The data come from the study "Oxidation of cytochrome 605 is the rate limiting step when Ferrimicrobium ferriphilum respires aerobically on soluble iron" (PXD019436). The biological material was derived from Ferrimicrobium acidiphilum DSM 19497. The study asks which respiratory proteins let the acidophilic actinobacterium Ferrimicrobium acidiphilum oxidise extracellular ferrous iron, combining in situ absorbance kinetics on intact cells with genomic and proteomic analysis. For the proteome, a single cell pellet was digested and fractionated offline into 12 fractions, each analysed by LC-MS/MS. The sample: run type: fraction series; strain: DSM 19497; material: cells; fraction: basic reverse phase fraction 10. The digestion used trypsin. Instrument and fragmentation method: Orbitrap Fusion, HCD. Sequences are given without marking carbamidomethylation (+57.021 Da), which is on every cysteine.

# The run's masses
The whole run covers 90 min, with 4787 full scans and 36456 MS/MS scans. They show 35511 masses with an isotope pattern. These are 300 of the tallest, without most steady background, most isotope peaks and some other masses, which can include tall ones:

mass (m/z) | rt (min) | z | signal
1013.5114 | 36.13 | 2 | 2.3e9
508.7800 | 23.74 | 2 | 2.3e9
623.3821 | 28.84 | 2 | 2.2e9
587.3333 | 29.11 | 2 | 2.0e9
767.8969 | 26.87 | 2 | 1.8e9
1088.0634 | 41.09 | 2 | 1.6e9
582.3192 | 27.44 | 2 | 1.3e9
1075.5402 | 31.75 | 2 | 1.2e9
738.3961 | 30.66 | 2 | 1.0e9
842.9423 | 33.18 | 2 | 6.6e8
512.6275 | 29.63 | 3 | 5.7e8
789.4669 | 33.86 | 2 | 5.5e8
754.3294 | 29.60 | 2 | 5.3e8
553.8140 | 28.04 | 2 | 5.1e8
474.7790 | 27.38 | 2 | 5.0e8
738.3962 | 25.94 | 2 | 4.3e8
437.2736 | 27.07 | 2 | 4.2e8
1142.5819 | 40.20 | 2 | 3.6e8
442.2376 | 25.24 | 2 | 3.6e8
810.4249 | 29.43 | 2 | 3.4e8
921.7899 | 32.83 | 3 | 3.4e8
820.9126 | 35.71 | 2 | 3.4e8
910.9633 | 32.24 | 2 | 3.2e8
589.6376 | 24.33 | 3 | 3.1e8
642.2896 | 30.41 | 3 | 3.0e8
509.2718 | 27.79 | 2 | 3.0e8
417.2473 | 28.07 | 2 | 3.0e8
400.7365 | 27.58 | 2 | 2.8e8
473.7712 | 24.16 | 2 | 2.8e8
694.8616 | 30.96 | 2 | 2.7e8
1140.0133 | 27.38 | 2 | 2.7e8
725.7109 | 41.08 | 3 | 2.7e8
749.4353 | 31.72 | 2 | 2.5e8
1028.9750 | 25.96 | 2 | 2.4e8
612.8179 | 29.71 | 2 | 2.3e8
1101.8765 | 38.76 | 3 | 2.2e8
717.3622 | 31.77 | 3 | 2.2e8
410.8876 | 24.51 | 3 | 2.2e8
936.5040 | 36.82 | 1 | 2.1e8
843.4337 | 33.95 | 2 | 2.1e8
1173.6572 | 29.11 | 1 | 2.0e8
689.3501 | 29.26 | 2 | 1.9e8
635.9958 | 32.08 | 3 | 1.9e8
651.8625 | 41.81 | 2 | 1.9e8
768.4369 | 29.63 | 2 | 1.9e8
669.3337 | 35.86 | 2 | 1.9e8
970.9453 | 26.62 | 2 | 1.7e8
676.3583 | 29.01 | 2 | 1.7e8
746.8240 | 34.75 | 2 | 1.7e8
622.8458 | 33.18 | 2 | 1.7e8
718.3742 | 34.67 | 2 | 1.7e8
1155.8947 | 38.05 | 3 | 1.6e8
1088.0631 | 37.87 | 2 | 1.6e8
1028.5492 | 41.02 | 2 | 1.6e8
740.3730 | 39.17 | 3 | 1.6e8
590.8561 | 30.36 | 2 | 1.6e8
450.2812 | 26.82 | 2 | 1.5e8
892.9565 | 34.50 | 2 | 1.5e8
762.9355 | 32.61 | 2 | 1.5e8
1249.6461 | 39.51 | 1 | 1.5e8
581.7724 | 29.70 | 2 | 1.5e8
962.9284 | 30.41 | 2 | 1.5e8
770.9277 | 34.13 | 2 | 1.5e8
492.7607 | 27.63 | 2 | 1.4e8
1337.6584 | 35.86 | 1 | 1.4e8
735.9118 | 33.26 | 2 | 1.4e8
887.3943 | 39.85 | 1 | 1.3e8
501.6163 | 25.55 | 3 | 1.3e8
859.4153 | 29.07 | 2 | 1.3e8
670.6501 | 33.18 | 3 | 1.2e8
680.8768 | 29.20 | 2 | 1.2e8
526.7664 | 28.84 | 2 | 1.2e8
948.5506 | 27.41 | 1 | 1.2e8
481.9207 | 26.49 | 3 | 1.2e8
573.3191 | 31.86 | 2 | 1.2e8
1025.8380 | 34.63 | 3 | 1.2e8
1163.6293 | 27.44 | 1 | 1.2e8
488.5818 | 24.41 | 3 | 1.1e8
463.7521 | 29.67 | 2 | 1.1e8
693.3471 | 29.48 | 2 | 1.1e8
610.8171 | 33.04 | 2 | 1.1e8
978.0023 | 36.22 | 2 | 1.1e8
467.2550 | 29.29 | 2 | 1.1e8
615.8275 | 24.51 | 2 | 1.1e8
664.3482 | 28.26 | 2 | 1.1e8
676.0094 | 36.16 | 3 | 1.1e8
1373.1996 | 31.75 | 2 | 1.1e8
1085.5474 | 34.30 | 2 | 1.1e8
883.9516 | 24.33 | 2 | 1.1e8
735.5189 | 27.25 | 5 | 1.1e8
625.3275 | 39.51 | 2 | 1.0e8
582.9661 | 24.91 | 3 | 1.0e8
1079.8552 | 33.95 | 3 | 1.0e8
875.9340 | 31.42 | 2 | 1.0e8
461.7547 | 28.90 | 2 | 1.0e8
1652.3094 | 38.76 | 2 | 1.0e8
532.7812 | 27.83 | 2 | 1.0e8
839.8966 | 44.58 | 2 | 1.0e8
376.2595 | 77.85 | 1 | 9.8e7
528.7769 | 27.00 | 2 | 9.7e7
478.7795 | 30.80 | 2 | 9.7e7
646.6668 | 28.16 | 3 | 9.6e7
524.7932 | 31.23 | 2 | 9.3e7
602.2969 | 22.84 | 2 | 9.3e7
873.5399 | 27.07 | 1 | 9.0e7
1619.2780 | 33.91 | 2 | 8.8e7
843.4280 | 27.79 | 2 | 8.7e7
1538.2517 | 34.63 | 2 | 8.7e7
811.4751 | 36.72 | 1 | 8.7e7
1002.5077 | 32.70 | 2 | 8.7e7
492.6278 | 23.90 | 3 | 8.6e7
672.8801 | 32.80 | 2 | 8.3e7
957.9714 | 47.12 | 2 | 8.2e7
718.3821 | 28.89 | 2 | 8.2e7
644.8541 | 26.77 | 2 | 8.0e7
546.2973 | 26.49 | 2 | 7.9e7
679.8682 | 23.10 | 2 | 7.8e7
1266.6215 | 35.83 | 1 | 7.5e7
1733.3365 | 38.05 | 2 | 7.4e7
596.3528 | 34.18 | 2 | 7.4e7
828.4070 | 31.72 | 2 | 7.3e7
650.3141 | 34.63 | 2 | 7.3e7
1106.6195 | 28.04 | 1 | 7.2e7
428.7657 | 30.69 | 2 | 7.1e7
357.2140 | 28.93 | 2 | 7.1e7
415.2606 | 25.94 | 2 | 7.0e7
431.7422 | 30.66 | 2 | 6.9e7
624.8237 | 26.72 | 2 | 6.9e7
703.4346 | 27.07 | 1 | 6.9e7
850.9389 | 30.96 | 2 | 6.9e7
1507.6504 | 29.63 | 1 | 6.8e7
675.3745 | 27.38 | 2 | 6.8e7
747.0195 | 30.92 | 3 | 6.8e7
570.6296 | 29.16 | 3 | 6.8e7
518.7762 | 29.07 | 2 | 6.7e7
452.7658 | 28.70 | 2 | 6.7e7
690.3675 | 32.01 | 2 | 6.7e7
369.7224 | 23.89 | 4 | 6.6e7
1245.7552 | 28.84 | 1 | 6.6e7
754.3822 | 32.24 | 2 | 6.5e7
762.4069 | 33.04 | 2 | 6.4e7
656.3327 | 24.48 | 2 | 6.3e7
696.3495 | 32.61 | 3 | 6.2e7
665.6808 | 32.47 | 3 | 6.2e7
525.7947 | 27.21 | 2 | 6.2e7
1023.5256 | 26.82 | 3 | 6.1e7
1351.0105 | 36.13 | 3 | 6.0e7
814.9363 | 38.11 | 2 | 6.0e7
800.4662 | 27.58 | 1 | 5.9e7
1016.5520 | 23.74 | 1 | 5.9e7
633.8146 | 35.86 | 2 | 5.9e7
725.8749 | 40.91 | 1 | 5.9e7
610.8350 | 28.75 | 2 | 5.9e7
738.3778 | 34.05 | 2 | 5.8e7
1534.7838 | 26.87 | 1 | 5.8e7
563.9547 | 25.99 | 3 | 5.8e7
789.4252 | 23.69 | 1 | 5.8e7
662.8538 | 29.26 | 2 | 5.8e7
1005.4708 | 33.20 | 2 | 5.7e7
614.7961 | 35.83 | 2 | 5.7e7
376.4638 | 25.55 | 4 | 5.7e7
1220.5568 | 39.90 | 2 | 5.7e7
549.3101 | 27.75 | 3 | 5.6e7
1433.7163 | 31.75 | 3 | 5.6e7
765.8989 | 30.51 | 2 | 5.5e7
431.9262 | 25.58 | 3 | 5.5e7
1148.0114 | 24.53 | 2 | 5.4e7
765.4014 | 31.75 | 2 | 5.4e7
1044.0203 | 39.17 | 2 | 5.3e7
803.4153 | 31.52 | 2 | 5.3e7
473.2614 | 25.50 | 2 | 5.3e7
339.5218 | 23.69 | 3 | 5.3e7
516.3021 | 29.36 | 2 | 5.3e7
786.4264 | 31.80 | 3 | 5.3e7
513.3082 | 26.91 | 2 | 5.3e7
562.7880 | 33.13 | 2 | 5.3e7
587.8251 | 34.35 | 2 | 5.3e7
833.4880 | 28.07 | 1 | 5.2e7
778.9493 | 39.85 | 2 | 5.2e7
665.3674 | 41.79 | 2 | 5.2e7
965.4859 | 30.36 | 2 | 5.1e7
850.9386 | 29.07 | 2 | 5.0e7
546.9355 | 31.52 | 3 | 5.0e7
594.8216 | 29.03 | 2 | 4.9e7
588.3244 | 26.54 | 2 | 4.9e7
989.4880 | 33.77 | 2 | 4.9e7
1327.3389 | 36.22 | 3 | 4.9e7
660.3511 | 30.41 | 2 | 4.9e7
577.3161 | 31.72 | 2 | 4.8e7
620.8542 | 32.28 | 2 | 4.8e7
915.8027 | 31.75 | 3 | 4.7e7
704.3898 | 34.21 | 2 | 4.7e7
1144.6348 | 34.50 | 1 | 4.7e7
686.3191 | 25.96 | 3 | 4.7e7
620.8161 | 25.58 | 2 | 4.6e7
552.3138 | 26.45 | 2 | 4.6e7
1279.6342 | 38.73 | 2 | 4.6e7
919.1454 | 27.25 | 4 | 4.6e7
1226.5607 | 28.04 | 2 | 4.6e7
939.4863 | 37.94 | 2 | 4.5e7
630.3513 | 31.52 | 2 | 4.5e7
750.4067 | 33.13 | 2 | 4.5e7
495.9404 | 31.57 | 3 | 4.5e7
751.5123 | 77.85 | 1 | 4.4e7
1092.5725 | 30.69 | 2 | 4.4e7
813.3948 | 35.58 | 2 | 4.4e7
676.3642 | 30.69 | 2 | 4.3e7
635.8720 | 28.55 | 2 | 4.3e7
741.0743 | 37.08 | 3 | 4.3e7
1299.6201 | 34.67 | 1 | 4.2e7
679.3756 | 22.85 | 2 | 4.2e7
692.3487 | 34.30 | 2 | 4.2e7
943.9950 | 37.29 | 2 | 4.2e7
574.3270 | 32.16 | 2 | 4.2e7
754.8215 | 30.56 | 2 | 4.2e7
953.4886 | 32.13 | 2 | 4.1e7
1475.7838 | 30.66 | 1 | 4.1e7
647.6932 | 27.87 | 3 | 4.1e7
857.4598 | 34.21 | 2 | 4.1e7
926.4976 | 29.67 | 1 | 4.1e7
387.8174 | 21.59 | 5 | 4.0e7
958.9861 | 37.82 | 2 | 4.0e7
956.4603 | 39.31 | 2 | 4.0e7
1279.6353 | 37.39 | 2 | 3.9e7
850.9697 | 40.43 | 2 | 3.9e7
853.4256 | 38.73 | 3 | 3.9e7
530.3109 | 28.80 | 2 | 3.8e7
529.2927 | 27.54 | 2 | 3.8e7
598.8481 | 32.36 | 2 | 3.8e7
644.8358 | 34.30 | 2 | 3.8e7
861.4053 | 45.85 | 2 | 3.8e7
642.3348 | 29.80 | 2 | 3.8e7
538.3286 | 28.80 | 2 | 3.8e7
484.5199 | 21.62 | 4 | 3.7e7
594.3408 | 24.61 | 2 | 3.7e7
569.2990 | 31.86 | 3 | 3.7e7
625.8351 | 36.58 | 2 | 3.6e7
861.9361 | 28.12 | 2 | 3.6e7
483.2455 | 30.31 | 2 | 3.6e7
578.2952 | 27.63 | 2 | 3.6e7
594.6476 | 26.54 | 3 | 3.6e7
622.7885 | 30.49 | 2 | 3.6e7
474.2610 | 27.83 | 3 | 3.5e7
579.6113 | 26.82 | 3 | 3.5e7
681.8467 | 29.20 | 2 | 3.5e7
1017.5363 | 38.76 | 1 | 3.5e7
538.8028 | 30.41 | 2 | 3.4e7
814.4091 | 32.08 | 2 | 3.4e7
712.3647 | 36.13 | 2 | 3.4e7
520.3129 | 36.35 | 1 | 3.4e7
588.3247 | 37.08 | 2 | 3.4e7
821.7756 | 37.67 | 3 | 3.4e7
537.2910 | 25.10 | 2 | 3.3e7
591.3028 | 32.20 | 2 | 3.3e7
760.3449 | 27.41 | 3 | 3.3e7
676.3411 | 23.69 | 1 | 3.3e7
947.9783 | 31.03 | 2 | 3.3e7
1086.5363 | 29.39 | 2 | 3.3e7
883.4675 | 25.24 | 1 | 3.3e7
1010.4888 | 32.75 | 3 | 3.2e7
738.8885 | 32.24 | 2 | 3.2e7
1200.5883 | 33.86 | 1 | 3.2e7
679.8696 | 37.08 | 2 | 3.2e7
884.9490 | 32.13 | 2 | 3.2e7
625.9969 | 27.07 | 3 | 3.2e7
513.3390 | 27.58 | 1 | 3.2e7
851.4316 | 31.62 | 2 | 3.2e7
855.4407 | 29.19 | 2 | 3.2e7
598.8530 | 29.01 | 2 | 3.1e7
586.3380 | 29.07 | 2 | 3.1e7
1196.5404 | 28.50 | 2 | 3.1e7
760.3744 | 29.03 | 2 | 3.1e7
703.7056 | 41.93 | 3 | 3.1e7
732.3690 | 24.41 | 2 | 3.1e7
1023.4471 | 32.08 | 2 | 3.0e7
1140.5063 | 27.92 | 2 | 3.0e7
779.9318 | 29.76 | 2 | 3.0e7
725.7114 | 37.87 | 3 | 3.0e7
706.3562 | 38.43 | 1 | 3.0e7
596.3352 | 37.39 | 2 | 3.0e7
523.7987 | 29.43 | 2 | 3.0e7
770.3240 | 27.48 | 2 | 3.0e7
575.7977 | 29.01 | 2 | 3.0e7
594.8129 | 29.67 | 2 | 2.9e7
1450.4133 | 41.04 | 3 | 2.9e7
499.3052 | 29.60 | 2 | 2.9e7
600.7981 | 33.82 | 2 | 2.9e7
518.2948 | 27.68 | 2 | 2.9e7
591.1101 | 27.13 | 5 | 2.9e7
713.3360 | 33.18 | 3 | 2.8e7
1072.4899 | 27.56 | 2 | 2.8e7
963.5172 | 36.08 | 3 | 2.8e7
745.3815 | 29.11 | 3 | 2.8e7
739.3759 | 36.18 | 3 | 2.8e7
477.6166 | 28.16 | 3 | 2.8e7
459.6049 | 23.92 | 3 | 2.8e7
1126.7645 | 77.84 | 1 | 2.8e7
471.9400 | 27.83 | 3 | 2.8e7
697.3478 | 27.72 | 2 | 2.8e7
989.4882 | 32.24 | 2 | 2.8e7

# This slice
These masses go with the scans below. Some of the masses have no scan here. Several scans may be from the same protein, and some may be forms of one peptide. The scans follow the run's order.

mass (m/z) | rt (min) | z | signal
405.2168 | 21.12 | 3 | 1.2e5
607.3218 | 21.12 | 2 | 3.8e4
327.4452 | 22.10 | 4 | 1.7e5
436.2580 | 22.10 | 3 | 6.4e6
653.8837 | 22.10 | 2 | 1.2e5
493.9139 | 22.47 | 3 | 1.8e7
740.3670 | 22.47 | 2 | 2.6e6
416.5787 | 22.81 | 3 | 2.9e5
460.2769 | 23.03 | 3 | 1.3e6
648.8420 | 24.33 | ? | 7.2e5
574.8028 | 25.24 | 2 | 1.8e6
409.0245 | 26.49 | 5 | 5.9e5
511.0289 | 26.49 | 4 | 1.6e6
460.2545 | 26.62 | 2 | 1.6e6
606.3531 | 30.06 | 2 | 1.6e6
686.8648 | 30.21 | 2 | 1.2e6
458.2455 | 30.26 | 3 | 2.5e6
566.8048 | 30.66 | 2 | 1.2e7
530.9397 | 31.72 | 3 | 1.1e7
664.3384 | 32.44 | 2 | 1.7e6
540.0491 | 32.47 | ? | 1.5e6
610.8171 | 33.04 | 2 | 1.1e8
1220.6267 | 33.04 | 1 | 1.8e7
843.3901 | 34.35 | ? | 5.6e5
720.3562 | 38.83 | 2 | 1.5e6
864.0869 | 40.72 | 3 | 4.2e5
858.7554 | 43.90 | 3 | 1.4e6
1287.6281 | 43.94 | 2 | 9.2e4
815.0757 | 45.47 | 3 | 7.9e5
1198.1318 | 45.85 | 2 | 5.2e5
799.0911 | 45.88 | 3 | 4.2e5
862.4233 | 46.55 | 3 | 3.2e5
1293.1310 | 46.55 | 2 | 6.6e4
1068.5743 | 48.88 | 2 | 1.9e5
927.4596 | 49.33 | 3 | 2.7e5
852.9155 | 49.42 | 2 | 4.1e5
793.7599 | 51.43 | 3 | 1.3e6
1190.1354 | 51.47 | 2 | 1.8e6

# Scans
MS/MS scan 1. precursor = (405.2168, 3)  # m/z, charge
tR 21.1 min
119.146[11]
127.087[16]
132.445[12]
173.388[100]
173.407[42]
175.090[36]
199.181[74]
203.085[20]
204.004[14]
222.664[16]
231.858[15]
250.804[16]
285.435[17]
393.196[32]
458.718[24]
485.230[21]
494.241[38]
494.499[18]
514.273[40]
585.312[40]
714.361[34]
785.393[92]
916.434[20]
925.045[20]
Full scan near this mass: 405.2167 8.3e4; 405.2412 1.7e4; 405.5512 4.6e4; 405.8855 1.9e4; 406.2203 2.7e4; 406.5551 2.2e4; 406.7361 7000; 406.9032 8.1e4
Ranking:
#1 LLAMAEAHTTR (firm, 99%)
Fragment assignments:
mz,ion
785.393,y7
199.181,a2
585.312,y5
514.273,y4
494.241,y9++
175.090,internal AM-CO
714.361,y6
393.196,y7++
458.718,y8++
485.230,y9-H2O++
916.434,y8
203.085,internal AM

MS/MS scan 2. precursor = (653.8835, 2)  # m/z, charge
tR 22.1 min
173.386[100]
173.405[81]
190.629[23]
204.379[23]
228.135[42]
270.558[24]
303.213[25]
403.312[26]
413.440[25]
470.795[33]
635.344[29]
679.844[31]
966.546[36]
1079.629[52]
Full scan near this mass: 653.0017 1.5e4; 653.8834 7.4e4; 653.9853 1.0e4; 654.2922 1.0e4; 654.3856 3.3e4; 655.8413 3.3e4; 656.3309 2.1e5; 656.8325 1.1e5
Ranking:
#1 VQLAQLVHDKR (good, 90%)
Fragment assignments:
mz,ion
1079.629,y9
228.135,b2
966.546,y8
303.213,y2

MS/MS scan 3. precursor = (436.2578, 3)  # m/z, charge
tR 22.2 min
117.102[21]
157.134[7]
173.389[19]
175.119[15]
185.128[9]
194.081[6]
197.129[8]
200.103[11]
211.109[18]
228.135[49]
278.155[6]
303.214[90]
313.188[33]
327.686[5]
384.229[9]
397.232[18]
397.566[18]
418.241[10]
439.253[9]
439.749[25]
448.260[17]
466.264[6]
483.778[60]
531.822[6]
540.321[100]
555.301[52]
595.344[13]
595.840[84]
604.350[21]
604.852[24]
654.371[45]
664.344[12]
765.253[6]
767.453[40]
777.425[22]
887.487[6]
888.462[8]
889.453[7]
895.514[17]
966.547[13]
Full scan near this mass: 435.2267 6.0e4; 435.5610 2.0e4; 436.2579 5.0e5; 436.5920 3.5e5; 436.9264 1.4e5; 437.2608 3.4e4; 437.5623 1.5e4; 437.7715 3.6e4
The same neutral mass as scan 2, at another charge and at about the same time. Shared peaks include scan 2's b2, y2 and y8.
Ranking:
#1 VQLAQLVHDKR (firm, 99%)
Fragment assignments:
mz,ion
303.214,y2
595.840,y10-NH3++
483.778,y8++
555.301,y4
228.135,b2
654.371,y5
767.453,y6
313.188,internal QLA
439.749,y7-NH3++
604.852,y10++ isotope
604.350,y10++
211.109,b2-NH3
448.260,y7++
895.514,y7
175.119,y1
966.547,y8
595.344,y10-H2O++
200.103,internal AQ
418.241,y3
384.229,y6++
439.253,y7-H2O++
185.128,internal LA
157.134,internal LA-CO
278.155,y4++
327.686,y5++

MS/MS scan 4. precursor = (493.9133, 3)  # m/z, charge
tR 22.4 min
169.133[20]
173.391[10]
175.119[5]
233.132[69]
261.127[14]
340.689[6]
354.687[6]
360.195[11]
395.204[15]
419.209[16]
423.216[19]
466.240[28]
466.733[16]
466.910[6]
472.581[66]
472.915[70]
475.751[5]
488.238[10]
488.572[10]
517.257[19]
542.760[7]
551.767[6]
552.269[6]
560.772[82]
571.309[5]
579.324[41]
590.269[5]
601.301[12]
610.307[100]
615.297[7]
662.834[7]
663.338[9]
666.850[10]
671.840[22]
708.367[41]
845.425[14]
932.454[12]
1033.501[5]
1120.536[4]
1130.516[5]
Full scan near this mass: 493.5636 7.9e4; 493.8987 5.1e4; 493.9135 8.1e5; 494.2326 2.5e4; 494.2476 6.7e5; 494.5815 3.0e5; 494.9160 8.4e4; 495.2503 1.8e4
Ranking:
#1 M(+15.99)IVSTSHELAGYR (firm, 99%)
Fragment assignments:
mz,ion
610.307,y11++
560.772,y10++
472.915,p-CH4SO+++ isotope
233.132,a2
472.581,p-CH4SO+++
579.324,y5
708.367,y6
466.240,y4
423.216,y7++
517.257,y9++
466.733,y8++
395.204,y3
261.127,b2
845.425,y7
601.301,y11-H2O++
932.454,y8
360.195,b3
488.572,p-NH3+++ isotope
488.238,p-NH3+++
666.850,y12++
354.687,y6++
552.269,y10-H2O++ isotope
551.767,y10-H2O++
1033.501,y9
571.309,b6-CH4SO
175.119,y1
1120.536,y10

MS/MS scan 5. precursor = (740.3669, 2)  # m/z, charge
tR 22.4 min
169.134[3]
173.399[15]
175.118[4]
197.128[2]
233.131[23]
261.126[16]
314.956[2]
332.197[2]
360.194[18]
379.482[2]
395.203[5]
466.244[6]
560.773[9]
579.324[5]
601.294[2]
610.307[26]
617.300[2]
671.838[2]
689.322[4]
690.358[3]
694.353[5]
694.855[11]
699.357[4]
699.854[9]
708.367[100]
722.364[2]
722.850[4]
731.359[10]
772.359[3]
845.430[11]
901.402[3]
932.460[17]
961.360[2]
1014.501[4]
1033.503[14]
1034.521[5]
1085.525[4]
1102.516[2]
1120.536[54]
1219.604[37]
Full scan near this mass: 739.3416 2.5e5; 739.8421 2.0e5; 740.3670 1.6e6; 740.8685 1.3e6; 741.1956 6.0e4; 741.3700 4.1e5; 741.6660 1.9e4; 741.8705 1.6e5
The same neutral mass as scan 4, at another charge and at about the same time. Shared peaks include that scan's y5, y6, y7, y8, y9, y10, y10++ and y11++.
Ranking:
#1 M(+15.99)IVSTSHELAGYR (firm, 99%)
Fragment assignments:
mz,ion
708.367,y6
1120.536,y10
1219.604,y11
610.307,y11++
233.131,a2
360.194,b3
932.460,y8
261.126,b2
1033.503,y9
845.430,y7
731.359,p-H2O++
560.773,y10++
466.244,y4
395.203,y3
579.324,y5
1014.501,b9
175.118,y1
1085.525,b10
690.358,y6-H2O
772.359,b7
901.402,b8
197.128,b2-CH4SO
1102.516,y10-H2O
601.294,y11-H2O++
332.197,a3
617.300,b6-H2O

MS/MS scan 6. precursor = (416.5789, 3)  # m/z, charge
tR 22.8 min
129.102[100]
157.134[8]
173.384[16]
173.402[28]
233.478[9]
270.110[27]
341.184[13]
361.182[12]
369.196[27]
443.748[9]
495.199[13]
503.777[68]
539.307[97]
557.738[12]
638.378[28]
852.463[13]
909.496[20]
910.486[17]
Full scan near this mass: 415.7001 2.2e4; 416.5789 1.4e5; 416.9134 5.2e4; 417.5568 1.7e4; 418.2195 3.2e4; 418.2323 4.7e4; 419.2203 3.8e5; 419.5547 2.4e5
Ranking:
#1 LKPGDVVGLGHR (firm, 99%)
Fragment assignments:
mz,ion
539.307,y5
503.777,y10++
638.378,y6
270.110,internal PGD
369.196,y3
909.496,y9
852.463,y8

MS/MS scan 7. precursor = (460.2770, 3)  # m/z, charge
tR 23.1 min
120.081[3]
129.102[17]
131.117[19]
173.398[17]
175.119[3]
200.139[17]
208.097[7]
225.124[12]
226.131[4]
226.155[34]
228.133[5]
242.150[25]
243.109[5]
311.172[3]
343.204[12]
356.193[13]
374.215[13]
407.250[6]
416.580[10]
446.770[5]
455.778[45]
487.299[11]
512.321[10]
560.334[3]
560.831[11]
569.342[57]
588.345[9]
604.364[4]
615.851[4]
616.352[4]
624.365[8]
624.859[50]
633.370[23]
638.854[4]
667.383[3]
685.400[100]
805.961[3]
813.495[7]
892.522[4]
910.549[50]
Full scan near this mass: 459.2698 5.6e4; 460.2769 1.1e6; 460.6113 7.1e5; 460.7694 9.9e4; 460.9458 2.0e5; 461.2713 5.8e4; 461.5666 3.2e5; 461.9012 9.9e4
Ranking:
#1 LQNLPKPTIAQR (firm, 99%)
Fragment assignments:
mz,ion
685.400,y6
569.342,y10++
624.859,y11-NH3++
910.549,y8
455.778,y8++
226.155,internal PK
242.150,b2
633.370,y11++
200.139,internal NL-CO
356.193,b3
374.215,y3
343.204,y6++
225.124,b2-NH3
487.299,y4
560.831,y10-NH3++
512.321,y9++
588.345,y5
624.365,y11-H2O++
813.495,y7
407.250,y7++
243.109,internal QN
228.133,internal NL
446.770,b8++
892.522,b8
667.383,y6-H2O
560.334,y10-H2O++
175.119,y1

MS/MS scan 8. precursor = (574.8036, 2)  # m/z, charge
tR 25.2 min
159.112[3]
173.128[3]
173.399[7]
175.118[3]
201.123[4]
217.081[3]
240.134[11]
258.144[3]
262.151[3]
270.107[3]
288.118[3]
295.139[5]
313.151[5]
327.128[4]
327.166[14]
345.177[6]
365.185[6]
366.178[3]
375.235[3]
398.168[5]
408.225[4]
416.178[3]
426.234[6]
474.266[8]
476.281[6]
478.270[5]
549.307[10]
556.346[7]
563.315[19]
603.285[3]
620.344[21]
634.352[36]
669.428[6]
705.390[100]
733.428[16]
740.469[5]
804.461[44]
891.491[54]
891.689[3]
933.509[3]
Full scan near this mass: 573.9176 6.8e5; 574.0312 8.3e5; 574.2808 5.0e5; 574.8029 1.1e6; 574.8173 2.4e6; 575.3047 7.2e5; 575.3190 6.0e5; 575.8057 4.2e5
Ranking:
#1 AGSEALAAIM(+15.99)AK (firm, 99%)
Fragment assignments:
mz,ion
804.461,y8
620.344,y6
733.428,y7
549.307,y5
556.346,y6-CH4SO
365.185,y3
669.428,y7-CH4SO
740.469,y8-CH4SO
478.270,y4
398.168,b5-H2O
201.123,y2-NH3
327.128,b4-H2O
416.178,b5
933.509,y9
270.107,internal SEA-H2O
288.118,internal SEA
Likely co-fragmented peptide: GSISVAASTLSR/2 at m/z 574.82, with y1 175.118, b3 258.144, y2 262.151, b4 345.177, y3 375.235, y4 476.281, y5 563.315, y6 634.352, y7 705.390, y9 891.491

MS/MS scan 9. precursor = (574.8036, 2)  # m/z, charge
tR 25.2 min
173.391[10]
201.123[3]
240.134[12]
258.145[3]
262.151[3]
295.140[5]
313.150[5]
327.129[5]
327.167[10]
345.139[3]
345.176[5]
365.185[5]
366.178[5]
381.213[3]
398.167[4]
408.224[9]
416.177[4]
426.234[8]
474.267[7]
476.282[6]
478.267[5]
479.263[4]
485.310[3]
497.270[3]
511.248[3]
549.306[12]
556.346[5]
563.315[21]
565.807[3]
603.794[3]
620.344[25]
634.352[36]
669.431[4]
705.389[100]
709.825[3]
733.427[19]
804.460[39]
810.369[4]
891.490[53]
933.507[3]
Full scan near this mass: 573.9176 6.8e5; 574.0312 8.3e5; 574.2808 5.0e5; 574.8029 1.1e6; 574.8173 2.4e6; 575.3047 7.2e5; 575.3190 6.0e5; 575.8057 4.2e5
Same precursor as scan 8 and at about the same time. Shared peaks include scan 8's b5, y3, y4, y5, y6, y7, y8 and y9.
Ranking:
#1 AGSEALAAIM(+15.99)AK (firm, 99%)
Fragment assignments:
mz,ion
804.460,y8
620.344,y6
733.427,y7
549.306,y5
327.129,b4-H2O
365.185,y3
556.346,y6-CH4SO
478.267,y4
398.167,b5-H2O
669.431,y7-CH4SO
416.177,b5
933.507,y9
511.248,b6-H2O
345.139,b4
201.123,y2-NH3
485.310,y5-CH4SO
Likely co-fragmented peptide: GSISVAASTLSR/2 at m/z 574.82, with b3 258.145, y2 262.151, b4 345.176, y4 476.282, y5 563.315, y6 634.352, y7 705.389, y9 891.490

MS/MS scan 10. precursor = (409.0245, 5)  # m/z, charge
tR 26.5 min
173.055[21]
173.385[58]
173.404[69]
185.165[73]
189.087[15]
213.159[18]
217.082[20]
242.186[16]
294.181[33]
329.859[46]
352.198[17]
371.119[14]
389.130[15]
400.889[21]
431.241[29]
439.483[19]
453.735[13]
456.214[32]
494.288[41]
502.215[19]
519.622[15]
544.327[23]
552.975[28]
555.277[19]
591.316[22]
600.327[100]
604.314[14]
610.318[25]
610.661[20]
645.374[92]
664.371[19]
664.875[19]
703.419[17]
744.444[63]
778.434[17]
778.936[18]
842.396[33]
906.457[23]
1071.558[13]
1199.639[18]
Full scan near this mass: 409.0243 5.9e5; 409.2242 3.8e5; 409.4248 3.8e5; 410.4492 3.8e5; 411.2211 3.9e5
Ranking:
#1 IVGDTDLKPDDKVTLHFK (firm, 99%)
Fragment assignments:
mz,ion
600.327,y10++
645.374,y5
185.165,a2
744.444,y6
329.859,y8+++
494.288,y8++
294.181,y2
456.214,internal KPDD
431.241,y3
552.975,y14+++
610.318,y16+++
544.327,y4
906.457,y16-NH3++
591.316,y15+++
173.055,internal GD
217.082,internal DT
555.277,internal PDDKV
664.875,y11++ isotope
664.371,y11++
213.159,b2
778.936,y13++ isotope
1199.639,y10
778.434,y13++
352.198,internal TLH
242.186,a3
389.130,internal GDTD
189.087,internal DT-CO

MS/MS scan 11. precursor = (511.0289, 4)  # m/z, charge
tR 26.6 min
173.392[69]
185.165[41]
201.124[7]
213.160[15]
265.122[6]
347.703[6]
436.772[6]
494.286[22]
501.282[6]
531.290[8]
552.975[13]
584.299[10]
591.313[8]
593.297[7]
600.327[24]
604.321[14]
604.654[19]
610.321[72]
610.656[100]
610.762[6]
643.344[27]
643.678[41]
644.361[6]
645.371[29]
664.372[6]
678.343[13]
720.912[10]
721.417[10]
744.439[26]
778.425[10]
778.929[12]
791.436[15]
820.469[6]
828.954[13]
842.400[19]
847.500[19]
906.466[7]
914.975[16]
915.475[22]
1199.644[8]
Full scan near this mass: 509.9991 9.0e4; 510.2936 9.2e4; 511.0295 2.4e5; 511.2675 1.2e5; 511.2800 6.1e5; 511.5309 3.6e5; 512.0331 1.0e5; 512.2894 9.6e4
The same neutral mass as scan 10, in a different charge state and at about the same time. The peaks in common include scan 10's y8++, y10, y10++, y11++, y13++, y14+++, y15+++ and y16+++.
Ranking:
#1 IVGDTDLKPDDKVTLHFK (firm, 99%)
Fragment assignments:
mz,ion
610.656,y16+++ isotope
610.321,y16+++
643.678,y17+++ isotope
185.165,a2
645.371,y5
643.344,y17+++
744.439,y6
600.327,y10++
494.286,y8++
915.475,y16++ isotope
914.975,y16++
213.160,b2
552.975,y14+++
828.954,y14++
778.929,y13++ isotope
721.417,y12++ isotope
778.425,y13++
720.912,y12++
591.313,y15+++
1199.644,y10
201.124,internal VT
906.466,y16-NH3++
664.372,y11++
436.772,y7++

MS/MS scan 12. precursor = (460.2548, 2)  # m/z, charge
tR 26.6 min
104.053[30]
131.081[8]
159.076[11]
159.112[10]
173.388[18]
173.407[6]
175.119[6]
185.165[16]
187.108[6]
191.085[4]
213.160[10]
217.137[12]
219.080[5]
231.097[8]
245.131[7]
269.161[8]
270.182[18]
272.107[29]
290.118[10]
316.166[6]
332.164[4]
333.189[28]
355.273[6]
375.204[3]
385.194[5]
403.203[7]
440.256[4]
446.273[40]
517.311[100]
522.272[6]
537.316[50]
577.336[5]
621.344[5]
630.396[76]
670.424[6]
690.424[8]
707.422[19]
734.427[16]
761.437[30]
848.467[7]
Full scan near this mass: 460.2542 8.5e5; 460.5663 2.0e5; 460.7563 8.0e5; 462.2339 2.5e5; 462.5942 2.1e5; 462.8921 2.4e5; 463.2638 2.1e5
Ranking:
#1 ASMLALGTR (firm, 99%)
Fragment assignments:
mz,ion
517.311,y5
630.396,y6
446.273,y4
104.053,immonium M
761.437,y7
272.107,b3-H2O
333.189,y3
217.137,internal ML-CO
159.076,b2
290.118,b3
131.081,a2
245.131,internal ML
403.203,b4
848.467,y8
175.119,y1
316.166,y3-NH3
219.080,internal SM
385.194,b4-H2O
332.164,internal SML
191.085,internal SM-CO

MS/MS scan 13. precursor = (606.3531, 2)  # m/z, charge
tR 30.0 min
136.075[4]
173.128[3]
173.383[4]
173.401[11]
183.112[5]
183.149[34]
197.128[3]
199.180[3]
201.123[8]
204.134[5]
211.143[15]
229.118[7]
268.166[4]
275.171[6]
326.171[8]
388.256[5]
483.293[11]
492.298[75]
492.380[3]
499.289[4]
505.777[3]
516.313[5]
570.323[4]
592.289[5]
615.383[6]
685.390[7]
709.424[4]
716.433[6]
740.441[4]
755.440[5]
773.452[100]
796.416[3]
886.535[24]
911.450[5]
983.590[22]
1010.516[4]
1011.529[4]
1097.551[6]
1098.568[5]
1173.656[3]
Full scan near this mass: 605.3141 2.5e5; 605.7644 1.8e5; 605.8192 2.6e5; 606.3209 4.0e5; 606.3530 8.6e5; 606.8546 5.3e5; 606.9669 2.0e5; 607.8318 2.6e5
Ranking:
#1 LDPIGTVQIAGK (firm, 99%)
Fragment assignments:
mz,ion
773.452,y8
492.298,y10++
183.149,internal PI-CO
886.535,y9
983.590,y10
211.143,internal PI
483.293,y10-H2O++
201.123,a2
326.171,b3
229.118,b2
615.383,y6
275.171,y3
716.433,y7
204.134,y2
388.256,y4
516.313,y5
755.440,y8-H2O
268.166,internal PIG
499.289,y5-NH3

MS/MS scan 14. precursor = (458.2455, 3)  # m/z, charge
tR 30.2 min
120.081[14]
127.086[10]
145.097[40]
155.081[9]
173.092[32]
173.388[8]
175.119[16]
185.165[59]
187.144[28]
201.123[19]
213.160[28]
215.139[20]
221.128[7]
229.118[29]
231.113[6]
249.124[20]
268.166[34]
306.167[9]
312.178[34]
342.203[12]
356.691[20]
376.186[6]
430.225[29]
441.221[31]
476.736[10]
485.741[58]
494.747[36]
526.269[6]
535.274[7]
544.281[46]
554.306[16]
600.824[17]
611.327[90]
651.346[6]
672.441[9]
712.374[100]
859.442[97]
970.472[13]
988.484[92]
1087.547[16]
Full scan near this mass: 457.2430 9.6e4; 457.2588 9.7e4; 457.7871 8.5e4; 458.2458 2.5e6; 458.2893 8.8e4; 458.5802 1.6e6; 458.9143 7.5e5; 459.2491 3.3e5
Ranking:
#1 ATLVEFTGLEHR (firm, 99%)
Fragment assignments:
mz,ion
712.374,y6
859.442,y7
988.484,y8
611.327,y5
185.165,internal LV-CO
485.741,y8-H2O++
544.281,y9++
145.097,a2
494.747,y8++
312.178,y2
268.166,b3-H2O
173.092,b2
441.221,y3
430.225,y7++
229.118,internal VE
213.160,internal LV
187.144,internal TL-CO
356.691,y6++
249.124,internal FT
215.139,internal TL
201.123,internal VE-CO
600.824,y10++
1087.547,y9
554.306,y4
175.119,y1
120.081,immonium F
970.472,y8-H2O
342.203,internal LVE
306.167,y5++
155.081,b2-H2O
535.274,y9-H2O++
221.128,internal FT-CO
651.346,y11++
376.186,internal VEF
231.113,internal FT-H2O

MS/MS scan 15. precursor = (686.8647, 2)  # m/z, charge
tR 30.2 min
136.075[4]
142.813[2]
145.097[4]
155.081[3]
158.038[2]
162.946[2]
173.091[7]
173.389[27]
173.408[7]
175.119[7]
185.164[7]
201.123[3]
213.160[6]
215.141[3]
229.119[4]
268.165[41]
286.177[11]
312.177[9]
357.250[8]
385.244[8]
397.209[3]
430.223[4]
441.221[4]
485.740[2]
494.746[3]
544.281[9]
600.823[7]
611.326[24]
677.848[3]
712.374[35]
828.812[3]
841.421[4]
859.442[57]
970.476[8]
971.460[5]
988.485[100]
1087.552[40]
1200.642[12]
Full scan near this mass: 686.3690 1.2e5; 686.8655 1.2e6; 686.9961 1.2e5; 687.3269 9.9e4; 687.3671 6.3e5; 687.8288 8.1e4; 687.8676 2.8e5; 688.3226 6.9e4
The same neutral mass as scan 14, at another charge and at about the same time. The peaks in common include that scan's y6, y7, y7++, y8, y8++, y9, y9++ and y10++.
Ranking:
#1 ATLVEFTGLEHR (firm, 99%)
Fragment assignments:
mz,ion
988.485,y8
859.442,y7
268.165,b3-H2O
1087.552,y9
712.374,y6
611.326,y5
1200.642,y10
286.177,b3
312.177,y2
544.281,y9++
970.476,y8-H2O
357.250,a4
385.244,b4
600.823,y10++
175.119,y1
185.164,internal LV-CO
173.091,b2
213.160,internal LV
971.460,y8-NH3
441.221,y3
145.097,a2
430.223,y7++
229.119,internal VE
494.746,y8++
155.081,b2-H2O
215.141,internal TL
201.123,internal VE-CO
485.740,y8-H2O++

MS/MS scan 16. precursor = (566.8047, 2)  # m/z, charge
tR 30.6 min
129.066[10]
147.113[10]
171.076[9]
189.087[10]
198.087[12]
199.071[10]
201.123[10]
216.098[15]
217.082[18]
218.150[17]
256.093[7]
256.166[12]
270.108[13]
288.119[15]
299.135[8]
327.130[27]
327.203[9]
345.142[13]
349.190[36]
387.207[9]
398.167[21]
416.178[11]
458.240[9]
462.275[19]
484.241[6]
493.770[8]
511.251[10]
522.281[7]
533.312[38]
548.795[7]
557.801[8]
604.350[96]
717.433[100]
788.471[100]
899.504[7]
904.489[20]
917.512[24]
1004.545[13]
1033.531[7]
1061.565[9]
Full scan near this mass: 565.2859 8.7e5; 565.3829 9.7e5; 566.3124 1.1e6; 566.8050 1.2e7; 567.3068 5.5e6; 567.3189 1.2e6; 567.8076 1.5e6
Compared with scan 8, the neutral mass is about 16.00 Da lighter. Recurring here: that scan's b5. Shifted by that mass: scan 8's y3 to 349.190, y4 to 462.275, y5 to 533.312, y6 to 604.350, y7 to 717.433.
Ranking:
#1 AGSEALAAIMAK (firm, 99%)
Fragment assignments:
mz,ion
717.433,y7
788.471,y8
604.350,y6
533.312,y5
349.190,y3
327.130,b4-H2O
917.512,y9
398.167,b5-H2O
462.275,y4
217.082,internal SE
218.150,y2
216.098,b3
288.119,internal SEA
270.108,internal SEA-H2O
1004.545,y10
345.142,b4
198.087,b3-H2O
256.166,internal ALA
416.178,b5
129.066,b2
199.071,internal SE-H2O
189.087,internal SE-CO
201.123,y2-NH3
511.251,b6-H2O
147.113,y1
327.203,internal ALAA
1061.565,y11
387.207,internal AAIM
557.801,p-H2O++
493.770,y10-H2O++
522.281,y11-H2O++
899.504,y9-H2O

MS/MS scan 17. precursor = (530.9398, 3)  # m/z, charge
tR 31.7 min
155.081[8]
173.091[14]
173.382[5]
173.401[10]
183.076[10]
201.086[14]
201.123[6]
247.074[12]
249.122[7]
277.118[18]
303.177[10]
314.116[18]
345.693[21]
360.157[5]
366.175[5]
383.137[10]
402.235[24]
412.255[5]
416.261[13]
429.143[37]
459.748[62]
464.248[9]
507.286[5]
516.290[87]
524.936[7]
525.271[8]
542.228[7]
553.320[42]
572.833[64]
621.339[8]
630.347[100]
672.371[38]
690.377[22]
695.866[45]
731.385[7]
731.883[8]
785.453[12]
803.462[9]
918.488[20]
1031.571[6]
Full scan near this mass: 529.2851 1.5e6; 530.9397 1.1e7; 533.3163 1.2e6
Ranking:
#1 EAMDLIDLHHLAGR (firm, 99%)
Fragment assignments:
mz,ion
630.347,y11++
516.290,y9++
572.833,y10++
459.748,y8++
695.866,y12++
553.320,y5
429.143,b4-H2O
402.235,y7++
690.377,y6
345.693,y6++
918.488,y8
314.116,b3-H2O
201.086,b2
173.091,a2
416.261,y4
247.074,internal MD
303.177,y3
183.076,b2-H2O
464.248,y12+++
803.462,y7
621.339,y11-H2O++
525.271,p-H2O+++ isotope
731.883,y13++ isotope
731.385,y13++
542.228,b5-H2O
524.936,p-H2O+++
1031.571,y9
507.286,y9-H2O++
360.157,internal MDL
366.175,internal DLH

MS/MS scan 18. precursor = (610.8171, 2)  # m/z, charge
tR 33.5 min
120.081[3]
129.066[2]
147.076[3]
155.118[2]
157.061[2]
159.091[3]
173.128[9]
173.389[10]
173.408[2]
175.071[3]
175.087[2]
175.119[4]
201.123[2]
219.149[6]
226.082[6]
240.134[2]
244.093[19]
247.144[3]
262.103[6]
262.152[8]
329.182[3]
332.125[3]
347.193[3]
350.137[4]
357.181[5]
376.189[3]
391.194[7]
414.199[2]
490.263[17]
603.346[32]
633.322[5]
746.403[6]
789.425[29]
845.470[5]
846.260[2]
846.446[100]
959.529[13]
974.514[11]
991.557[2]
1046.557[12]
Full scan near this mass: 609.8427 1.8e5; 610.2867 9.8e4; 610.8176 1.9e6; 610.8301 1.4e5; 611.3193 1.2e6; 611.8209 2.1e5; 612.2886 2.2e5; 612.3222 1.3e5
Ranking:
#1 SSSIGWLVESR (firm, 99%)
Fragment assignments:
mz,ion
846.446,y7
603.346,y5
789.425,y6
244.093,b3-H2O
490.263,y4
959.529,y8
1046.557,y9
173.128,internal SI-CO
262.152,y2
391.194,y3
262.103,b3
175.119,y1
147.076,a2
175.071,b2
159.091,immonium W
201.123,internal SI
157.061,b2-H2O
414.199,b5-H2O
Likely co-fragmented peptide: FVEVLTLEDR/2 at m/z 610.83, with b2 247.144, b3 376.189, y5 633.322, y6 746.403, y7 845.470, y8 974.514

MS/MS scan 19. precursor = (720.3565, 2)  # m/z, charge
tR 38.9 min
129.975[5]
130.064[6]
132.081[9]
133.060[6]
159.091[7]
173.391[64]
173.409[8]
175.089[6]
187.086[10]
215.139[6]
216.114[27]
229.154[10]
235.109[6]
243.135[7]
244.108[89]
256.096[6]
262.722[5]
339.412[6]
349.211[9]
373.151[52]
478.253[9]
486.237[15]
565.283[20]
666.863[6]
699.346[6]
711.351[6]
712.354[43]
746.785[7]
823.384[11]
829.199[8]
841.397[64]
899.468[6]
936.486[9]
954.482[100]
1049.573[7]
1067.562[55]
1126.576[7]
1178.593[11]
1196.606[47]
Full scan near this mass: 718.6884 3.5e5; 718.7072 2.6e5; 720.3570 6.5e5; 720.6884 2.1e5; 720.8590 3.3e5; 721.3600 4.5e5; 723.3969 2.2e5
Ranking:
#1 GWEILEFSETTK (firm, 99%)
Fragment assignments:
mz,ion
954.482,y8
244.108,b2
841.397,y7
1067.562,y9
373.151,b3
1196.606,y10
712.354,y6
216.114,a2
565.283,y5
486.237,b4
1178.593,y10-H2O
823.384,y7-H2O
478.253,y4
349.211,y3
159.091,immonium W
243.135,internal EI
215.139,internal EI-CO
711.351,p-H2O++
235.109,internal FS

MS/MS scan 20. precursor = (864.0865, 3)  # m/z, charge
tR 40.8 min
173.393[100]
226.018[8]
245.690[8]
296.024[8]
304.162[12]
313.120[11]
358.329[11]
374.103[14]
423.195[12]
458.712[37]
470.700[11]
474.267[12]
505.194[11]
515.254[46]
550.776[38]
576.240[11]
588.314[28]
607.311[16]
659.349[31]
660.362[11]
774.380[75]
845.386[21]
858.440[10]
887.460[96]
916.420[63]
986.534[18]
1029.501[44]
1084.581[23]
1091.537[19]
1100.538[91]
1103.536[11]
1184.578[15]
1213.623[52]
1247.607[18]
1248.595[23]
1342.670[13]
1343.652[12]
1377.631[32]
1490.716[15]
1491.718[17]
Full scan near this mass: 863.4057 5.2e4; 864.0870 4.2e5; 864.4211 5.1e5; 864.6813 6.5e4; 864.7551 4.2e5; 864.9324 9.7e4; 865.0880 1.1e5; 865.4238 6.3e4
Ranking:
#1 HFTSSGLDALAIEM(+15.99)DVLDANAVER (firm, 99%)
Fragment assignments:
mz,ion
887.460,y8
1100.538,b11
774.380,y7
916.420,b9
1213.623,b12
515.254,b10++
1029.501,b10
550.776,b11++
458.712,b9++
1377.631,y12
659.349,y6
588.314,y5
1248.595,y11
845.386,b8
986.534,y9
1491.718,y13 isotope
607.311,b12++
1490.716,y13
1342.670,b13
423.195,b8++
304.162,y2
474.267,y4
505.194,internal IEM(+15.99)D

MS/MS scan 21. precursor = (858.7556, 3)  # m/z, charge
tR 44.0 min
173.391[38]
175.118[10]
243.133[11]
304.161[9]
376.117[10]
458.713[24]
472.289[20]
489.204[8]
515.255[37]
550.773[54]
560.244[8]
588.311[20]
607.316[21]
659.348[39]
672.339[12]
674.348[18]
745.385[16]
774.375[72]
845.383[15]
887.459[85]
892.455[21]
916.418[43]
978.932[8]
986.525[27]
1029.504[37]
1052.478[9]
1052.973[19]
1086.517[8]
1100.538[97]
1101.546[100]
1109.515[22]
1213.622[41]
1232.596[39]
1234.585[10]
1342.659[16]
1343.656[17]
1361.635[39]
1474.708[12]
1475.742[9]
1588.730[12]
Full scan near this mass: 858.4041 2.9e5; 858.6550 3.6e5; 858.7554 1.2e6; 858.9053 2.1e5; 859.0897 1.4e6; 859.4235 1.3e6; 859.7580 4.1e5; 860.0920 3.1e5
Against scan 20, this peptide measures about 15.99 Da lighter. Recurring here: that scan's b12++, b13, y2, y5, y6, y7, y8 and y9. Shifted by that mass: that scan's y11 to 1232.596, y12 to 1361.635, y13 to 1474.708.
Ranking:
#1 HFTSSGLDALAIEMDVLDANAVER (firm, 99%)
Fragment assignments:
mz,ion
1101.546,y10
1100.538,b11
887.459,y8
774.375,y7
550.773,b11++
916.418,b9
1213.622,b12
1232.596,y11
1361.635,y12
659.348,y6
1029.504,b10
515.255,b10++
986.525,y9
458.713,b9++
607.316,b12++
588.311,y5
1343.656,b13 isotope
1342.659,b13
845.383,b8
1474.708,y13
1588.730,b15
243.133,internal IE
376.117,internal EMD
175.118,y1
304.161,y2
489.204,internal IEMD
1086.517,b21++
560.244,b5

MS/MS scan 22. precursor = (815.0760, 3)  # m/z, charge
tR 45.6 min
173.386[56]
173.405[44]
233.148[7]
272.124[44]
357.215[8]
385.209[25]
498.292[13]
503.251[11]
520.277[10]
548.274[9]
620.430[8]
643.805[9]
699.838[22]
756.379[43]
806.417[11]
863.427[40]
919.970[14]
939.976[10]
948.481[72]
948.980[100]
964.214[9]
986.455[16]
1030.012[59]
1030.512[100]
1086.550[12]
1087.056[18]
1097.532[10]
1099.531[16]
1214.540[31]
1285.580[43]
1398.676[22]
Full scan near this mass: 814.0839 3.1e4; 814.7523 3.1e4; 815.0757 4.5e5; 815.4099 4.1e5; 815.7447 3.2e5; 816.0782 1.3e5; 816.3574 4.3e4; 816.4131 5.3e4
Ranking:
#1 AAELYGLDVLIADIDDHAANSTR (firm, 99%)
Fragment assignments:
mz,ion
948.980,b18++ isotope
1030.512,y19++ isotope
948.481,b18++
1030.012,y19++
272.124,b3
1285.580,y12
756.379,y7
863.427,y16++
1214.540,y11
385.209,b4
1398.676,y13
699.838,y13++
1087.056,y20++ isotope
919.970,y17++
1086.550,y20++
520.277,a5
939.976,y18-NH3++
548.274,b5
357.215,a4

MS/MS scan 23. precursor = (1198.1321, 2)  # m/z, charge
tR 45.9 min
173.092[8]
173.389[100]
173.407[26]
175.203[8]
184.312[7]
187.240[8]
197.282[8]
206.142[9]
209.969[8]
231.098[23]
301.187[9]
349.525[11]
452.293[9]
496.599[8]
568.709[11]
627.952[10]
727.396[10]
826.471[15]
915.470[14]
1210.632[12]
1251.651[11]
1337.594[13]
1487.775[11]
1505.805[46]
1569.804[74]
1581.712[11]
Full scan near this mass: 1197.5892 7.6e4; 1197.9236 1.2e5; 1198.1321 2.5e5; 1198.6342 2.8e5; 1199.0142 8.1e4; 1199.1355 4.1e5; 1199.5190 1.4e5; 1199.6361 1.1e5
Ranking:
#1 TAALLEQVPGM(+15.99)TTAFFSILSPGK (tentative, 60%)
#2 none of these (tentative, 40%)
Fragment assignments:
mz,ion
1569.804,y15
1505.805,y15-CH4SO
826.471,b8
1210.632,b12-H2O
1251.651,y12-NH3
727.396,b7
452.293,b5-H2O
301.187,y3
173.092,b2

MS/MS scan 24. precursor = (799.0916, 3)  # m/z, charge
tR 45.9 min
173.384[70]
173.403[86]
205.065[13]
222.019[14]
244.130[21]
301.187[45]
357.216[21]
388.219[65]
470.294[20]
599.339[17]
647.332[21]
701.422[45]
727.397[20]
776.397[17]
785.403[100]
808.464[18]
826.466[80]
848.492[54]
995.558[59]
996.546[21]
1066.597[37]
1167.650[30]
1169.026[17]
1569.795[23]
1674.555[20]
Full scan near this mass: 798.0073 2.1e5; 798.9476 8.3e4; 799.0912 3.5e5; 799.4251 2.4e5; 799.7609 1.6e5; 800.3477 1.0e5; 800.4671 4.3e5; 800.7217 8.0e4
Ranking:
#1 TAALLEQVPGM(+15.99)TTAFFSILSPGK (firm, 98%)
Fragment assignments:
mz,ion
785.403,y15++
826.466,b8
388.219,y4
995.558,y9
848.492,y8
301.187,y3
701.422,y7
1066.597,y10
1167.650,y11
1569.795,y15
244.130,b3
357.216,b4
727.397,b7
470.294,b5
808.464,b8-H2O
776.397,y15-H2O++
599.339,b6
205.065,internal GM(+15.99)

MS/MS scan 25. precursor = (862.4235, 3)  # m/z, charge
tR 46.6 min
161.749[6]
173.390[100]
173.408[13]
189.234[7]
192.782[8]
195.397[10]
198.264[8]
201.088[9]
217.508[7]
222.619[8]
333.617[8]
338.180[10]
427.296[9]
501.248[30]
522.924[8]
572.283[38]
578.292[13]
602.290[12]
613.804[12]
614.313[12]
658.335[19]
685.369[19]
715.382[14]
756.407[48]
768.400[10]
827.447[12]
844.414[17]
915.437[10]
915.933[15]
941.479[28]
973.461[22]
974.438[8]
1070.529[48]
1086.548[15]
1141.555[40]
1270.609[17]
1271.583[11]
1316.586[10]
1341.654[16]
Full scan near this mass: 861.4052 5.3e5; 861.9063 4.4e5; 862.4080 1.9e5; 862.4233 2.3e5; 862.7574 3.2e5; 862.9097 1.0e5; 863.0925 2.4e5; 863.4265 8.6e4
Ranking:
#1 AIASCVIEEISAAEAENAALAYYR (firm, 99%)
Fragment assignments:
mz,ion
756.407,y6
1070.529,y9
1141.555,y10
572.283,y4
501.248,y3
941.479,y8
973.461,b9
685.369,y5
1270.609,y11
844.414,b8
1341.654,y12
1086.548,b10
715.382,b7
602.290,b6
827.447,y7
338.180,y2
201.088,internal AE

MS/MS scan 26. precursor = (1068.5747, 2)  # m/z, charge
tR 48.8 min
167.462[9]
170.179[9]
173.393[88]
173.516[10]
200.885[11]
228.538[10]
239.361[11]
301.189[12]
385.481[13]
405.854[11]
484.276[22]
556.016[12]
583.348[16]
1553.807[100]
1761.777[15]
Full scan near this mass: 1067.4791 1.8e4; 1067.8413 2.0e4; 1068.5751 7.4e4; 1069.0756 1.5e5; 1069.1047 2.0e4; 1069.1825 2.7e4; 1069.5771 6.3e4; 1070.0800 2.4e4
Ranking:
#1 LLEQVPGMTTAFFSILSPGK (tentative, 60%)
#2 none of these (tentative, 40%)
Fragment assignments:
mz,ion
1553.807,y15
484.276,b4
583.348,b5
301.189,y3

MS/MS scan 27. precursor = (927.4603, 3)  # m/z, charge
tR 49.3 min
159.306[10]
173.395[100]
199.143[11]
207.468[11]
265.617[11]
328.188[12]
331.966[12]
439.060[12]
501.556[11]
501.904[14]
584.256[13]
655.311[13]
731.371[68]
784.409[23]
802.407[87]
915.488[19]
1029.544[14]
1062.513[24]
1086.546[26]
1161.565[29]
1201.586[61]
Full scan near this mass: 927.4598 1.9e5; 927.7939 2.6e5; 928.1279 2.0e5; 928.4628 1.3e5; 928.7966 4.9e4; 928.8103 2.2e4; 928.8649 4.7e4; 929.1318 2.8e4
Ranking:
#1 VVELDEVYDVFATVDGGGIAGQ(+0.98)ADAIR (fair, 80%)
#2 none of these (speculative, 20%)
Fragment assignments:
mz,ion
802.407,y8
731.371,y7
1201.586,y13
1161.565,b10
1086.546,y12
1062.513,b9
784.409,b7
915.488,y9
1029.544,y11
328.188,b3
199.143,b2

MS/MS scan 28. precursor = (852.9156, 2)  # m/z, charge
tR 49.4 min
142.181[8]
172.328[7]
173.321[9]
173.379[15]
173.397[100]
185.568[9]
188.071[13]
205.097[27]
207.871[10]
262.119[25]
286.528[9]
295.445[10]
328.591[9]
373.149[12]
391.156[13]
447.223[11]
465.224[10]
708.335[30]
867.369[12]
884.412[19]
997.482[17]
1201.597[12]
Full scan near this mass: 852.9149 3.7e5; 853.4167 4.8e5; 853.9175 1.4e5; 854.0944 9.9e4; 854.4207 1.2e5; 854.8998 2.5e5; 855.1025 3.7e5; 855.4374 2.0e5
Ranking:
#1 EAALNGGEAAIFGLEGW (good, 90%)
Fragment assignments:
mz,ion
708.335,y6
205.097,y1
262.119,y2
884.412,b10
373.149,y3-H2O
447.223,internal FGLE

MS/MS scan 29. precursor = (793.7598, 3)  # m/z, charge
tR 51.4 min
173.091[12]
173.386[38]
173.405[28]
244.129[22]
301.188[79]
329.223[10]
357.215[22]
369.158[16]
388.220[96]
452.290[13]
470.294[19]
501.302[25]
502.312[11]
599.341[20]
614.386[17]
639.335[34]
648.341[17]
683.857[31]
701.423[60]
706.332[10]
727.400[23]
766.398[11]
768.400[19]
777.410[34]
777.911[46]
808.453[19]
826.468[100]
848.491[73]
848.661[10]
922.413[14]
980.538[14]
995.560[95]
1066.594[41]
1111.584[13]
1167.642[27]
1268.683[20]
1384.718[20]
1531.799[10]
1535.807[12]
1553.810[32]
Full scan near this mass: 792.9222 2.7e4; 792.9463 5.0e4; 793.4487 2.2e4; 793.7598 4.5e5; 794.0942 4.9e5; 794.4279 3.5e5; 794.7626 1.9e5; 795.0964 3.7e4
Relative to scan 24, the neutral mass is about 16.00 Da lighter. The peaks in common include that scan's b8, y3, y4, y7, y8, y9, y10 and y11. Shifted by that mass, divided by the ion's charge: that scan's y15 to 1553.810, y15++ to 777.410.
Ranking:
#1 TAALLEQVPGMTTAFFSILSPGK (firm, 99%)
Fragment assignments:
mz,ion
826.468,b8
388.220,y4
995.560,y9
301.188,y3
848.491,y8
701.423,y7
777.911,y15++ isotope
1066.594,y10
777.410,y15++
1553.810,y15
1167.642,y11
501.302,y5
727.400,b7
357.215,b4
244.129,b3
599.341,b6
1268.683,y12
1384.718,b14
808.453,b8-H2O
768.400,y15-H2O++
470.294,b5
614.386,y6
980.538,b10
1111.584,b11
452.290,b5-H2O
173.091,b2
1535.807,y15-H2O
1531.799,b15

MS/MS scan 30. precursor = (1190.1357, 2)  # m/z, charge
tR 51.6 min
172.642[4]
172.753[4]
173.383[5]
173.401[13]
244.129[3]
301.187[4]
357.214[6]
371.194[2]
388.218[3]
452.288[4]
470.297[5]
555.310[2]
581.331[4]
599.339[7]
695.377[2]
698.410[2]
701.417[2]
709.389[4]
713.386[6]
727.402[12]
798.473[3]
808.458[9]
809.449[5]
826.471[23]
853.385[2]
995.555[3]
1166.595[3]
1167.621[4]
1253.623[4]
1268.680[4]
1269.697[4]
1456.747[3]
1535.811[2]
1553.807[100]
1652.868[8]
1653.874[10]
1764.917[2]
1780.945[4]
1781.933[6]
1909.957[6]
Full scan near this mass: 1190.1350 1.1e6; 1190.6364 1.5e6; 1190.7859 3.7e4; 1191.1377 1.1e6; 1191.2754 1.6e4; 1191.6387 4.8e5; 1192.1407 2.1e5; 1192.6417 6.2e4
The same neutral mass as scan 29, in a different charge state and at about the same time. Recurring here: that scan's b7, b8, y3, y4, y7, y9, y12 and y15.
Ranking:
#1 TAALLEQVPGMTTAFFSILSPGK (firm, 99%)
Fragment assignments:
mz,ion
1553.807,y15
826.471,b8
727.402,b7
1653.874,y16 isotope
808.458,b8-H2O
1652.868,y16
599.339,b6
1909.957,y18
357.214,b4
470.297,b5
581.331,b6-H2O
301.187,y3
709.389,b7-H2O
452.288,b5-H2O
1780.945,y17
1268.680,y12
388.218,y4
798.473,a8
244.129,b3
1456.747,y14
995.555,y9
701.417,y7
371.194,y4-NH3

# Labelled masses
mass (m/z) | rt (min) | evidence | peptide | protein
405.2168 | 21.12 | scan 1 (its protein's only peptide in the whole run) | LLAMAEAHTTR | Formiminotransferase-cyclodeaminase (A0A0D8FTS9) (rests on one peptide)
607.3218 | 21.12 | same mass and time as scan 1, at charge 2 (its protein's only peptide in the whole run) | LLAMAEAHTTR | Formiminotransferase-cyclodeaminase (A0A0D8FTS9) (rests on one peptide)
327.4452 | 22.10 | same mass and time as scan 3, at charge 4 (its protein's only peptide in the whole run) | VQLAQLVHDKR | Pilus assembly protein, PilO (A0A0D8FR94) (rests on one peptide)
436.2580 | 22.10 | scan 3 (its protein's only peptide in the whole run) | VQLAQLVHDKR | Pilus assembly protein, PilO (A0A0D8FR94) (rests on one peptide)
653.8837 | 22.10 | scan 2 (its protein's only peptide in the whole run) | VQLAQLVHDKR | Pilus assembly protein, PilO (A0A0D8FR94) (rests on one peptide)
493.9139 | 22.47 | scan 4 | M(+15.99)IVSTSHELAGYR | UPF0145 protein FEAC_18460 (A0A0D8FVT5)
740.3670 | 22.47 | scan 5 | M(+15.99)IVSTSHELAGYR | UPF0145 protein FEAC_18460 (A0A0D8FVT5)
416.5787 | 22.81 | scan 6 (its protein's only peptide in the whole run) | LKPGDVVGLGHR | fliM (rests on one peptide)
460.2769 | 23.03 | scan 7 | LQNLPKPTIAQR | sugC2
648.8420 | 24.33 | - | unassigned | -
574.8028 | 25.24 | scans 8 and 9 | AGSEALAAIM(+15.99)AK | gno
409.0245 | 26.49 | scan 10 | IVGDTDLKPDDKVTLHFK | sugC2
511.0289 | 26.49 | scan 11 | IVGDTDLKPDDKVTLHFK | sugC2
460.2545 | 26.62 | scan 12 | ASMLALGTR | Haloacid dehalogenase-like hydrolase (A0A0D8FUL7)
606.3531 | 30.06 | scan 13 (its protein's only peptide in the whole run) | LDPIGTVQIAGK | NfeD-like C-terminal domain-containing protein (A0A0D8FYM3) (rests on one peptide)
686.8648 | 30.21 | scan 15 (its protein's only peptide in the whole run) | ATLVEFTGLEHR | murD (rests on one peptide)
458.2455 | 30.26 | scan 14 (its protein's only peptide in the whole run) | ATLVEFTGLEHR | murD (rests on one peptide)
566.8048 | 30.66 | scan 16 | AGSEALAAIMAK | gno
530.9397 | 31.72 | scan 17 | EAMDLIDLHHLAGR | Haloacid dehalogenase-like hydrolase (A0A0D8FUL7)
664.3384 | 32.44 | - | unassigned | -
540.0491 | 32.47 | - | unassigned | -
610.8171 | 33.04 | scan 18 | SSSIGWLVESR | bcrC
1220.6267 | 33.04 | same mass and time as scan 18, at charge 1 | SSSIGWLVESR | bcrC
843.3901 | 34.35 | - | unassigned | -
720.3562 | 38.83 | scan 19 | GWEILEFSETTK | Haloacid dehalogenase-like hydrolase (A0A0D8FUL7)
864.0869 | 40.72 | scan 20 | HFTSSGLDALAIEM(+15.99)DVLDANAVER | gno
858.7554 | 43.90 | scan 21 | HFTSSGLDALAIEMDVLDANAVER | gno
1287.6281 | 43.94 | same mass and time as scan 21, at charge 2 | HFTSSGLDALAIEMDVLDANAVER | gno
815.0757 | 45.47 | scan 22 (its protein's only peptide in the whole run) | AAELYGLDVLIADIDDHAANSTR | pheA1 (rests on one peptide)
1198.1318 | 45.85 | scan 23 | TAALLEQVPGM(+15.99)TTAFFSILSPGK (uncertain) | Aspartyl/asparaginyl beta-hydroxylase (A0A0D8FS92), if the peptide is right
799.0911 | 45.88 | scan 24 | TAALLEQVPGM(+15.99)TTAFFSILSPGK | Aspartyl/asparaginyl beta-hydroxylase (A0A0D8FS92)
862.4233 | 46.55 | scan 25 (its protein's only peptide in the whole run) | AIASCVIEEISAAEAENAALAYYR | DUF885 domain-containing protein (A0A0D8FQJ5) (rests on one peptide)
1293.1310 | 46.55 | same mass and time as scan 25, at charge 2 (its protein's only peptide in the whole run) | AIASCVIEEISAAEAENAALAYYR | DUF885 domain-containing protein (A0A0D8FQJ5) (rests on one peptide)
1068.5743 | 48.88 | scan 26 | LLEQVPGMTTAFFSILSPGK (uncertain) | Aspartyl/asparaginyl beta-hydroxylase (A0A0D8FS92), if the peptide is right
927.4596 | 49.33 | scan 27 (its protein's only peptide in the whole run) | VVELDEVYDVFATVDGGGIAGQ(+0.98)ADAIR (uncertain) | rpsI, if the peptide is right (rests on one peptide)
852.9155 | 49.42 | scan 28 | EAALNGGEAAIFGLEGW | Aspartyl/asparaginyl beta-hydroxylase (A0A0D8FS92)
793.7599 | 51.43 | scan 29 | TAALLEQVPGMTTAFFSILSPGK | Aspartyl/asparaginyl beta-hydroxylase (A0A0D8FS92)
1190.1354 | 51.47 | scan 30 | TAALLEQVPGMTTAFFSILSPGK | Aspartyl/asparaginyl beta-hydroxylase (A0A0D8FS92)

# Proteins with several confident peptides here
- Scans 7, 10 and 11: 2 peptides of Trehalose import ATP-binding protein SugC (sugC2, A0A0D8FRC8). These scans cover residues 103-114 and 343-360 of its 376 residues.
- Scans 8, 9, 16, 20 and 21: 2 peptides of Gluconate 5-dehydrogenase (gno, A0A0D8FTQ0). These scans cover residues 40-63 and 161-172 of its 254 residues.
- Scans 12, 17 and 19: 3 peptides of Haloacid dehalogenase-like hydrolase (FEAC_12900, A0A0D8FUL7). These scans cover residues 20-28, 98-111 and 216-227 of its 269 residues.
- Scans 24, 28, 29 and 30: 2 peptides of Aspartyl/asparaginyl beta-hydroxylase (FEAC_21390, A0A0D8FS92). These scans cover residues 32-48 and 134-156 of its 271 residues. Scans 23 and 26 may belong here too.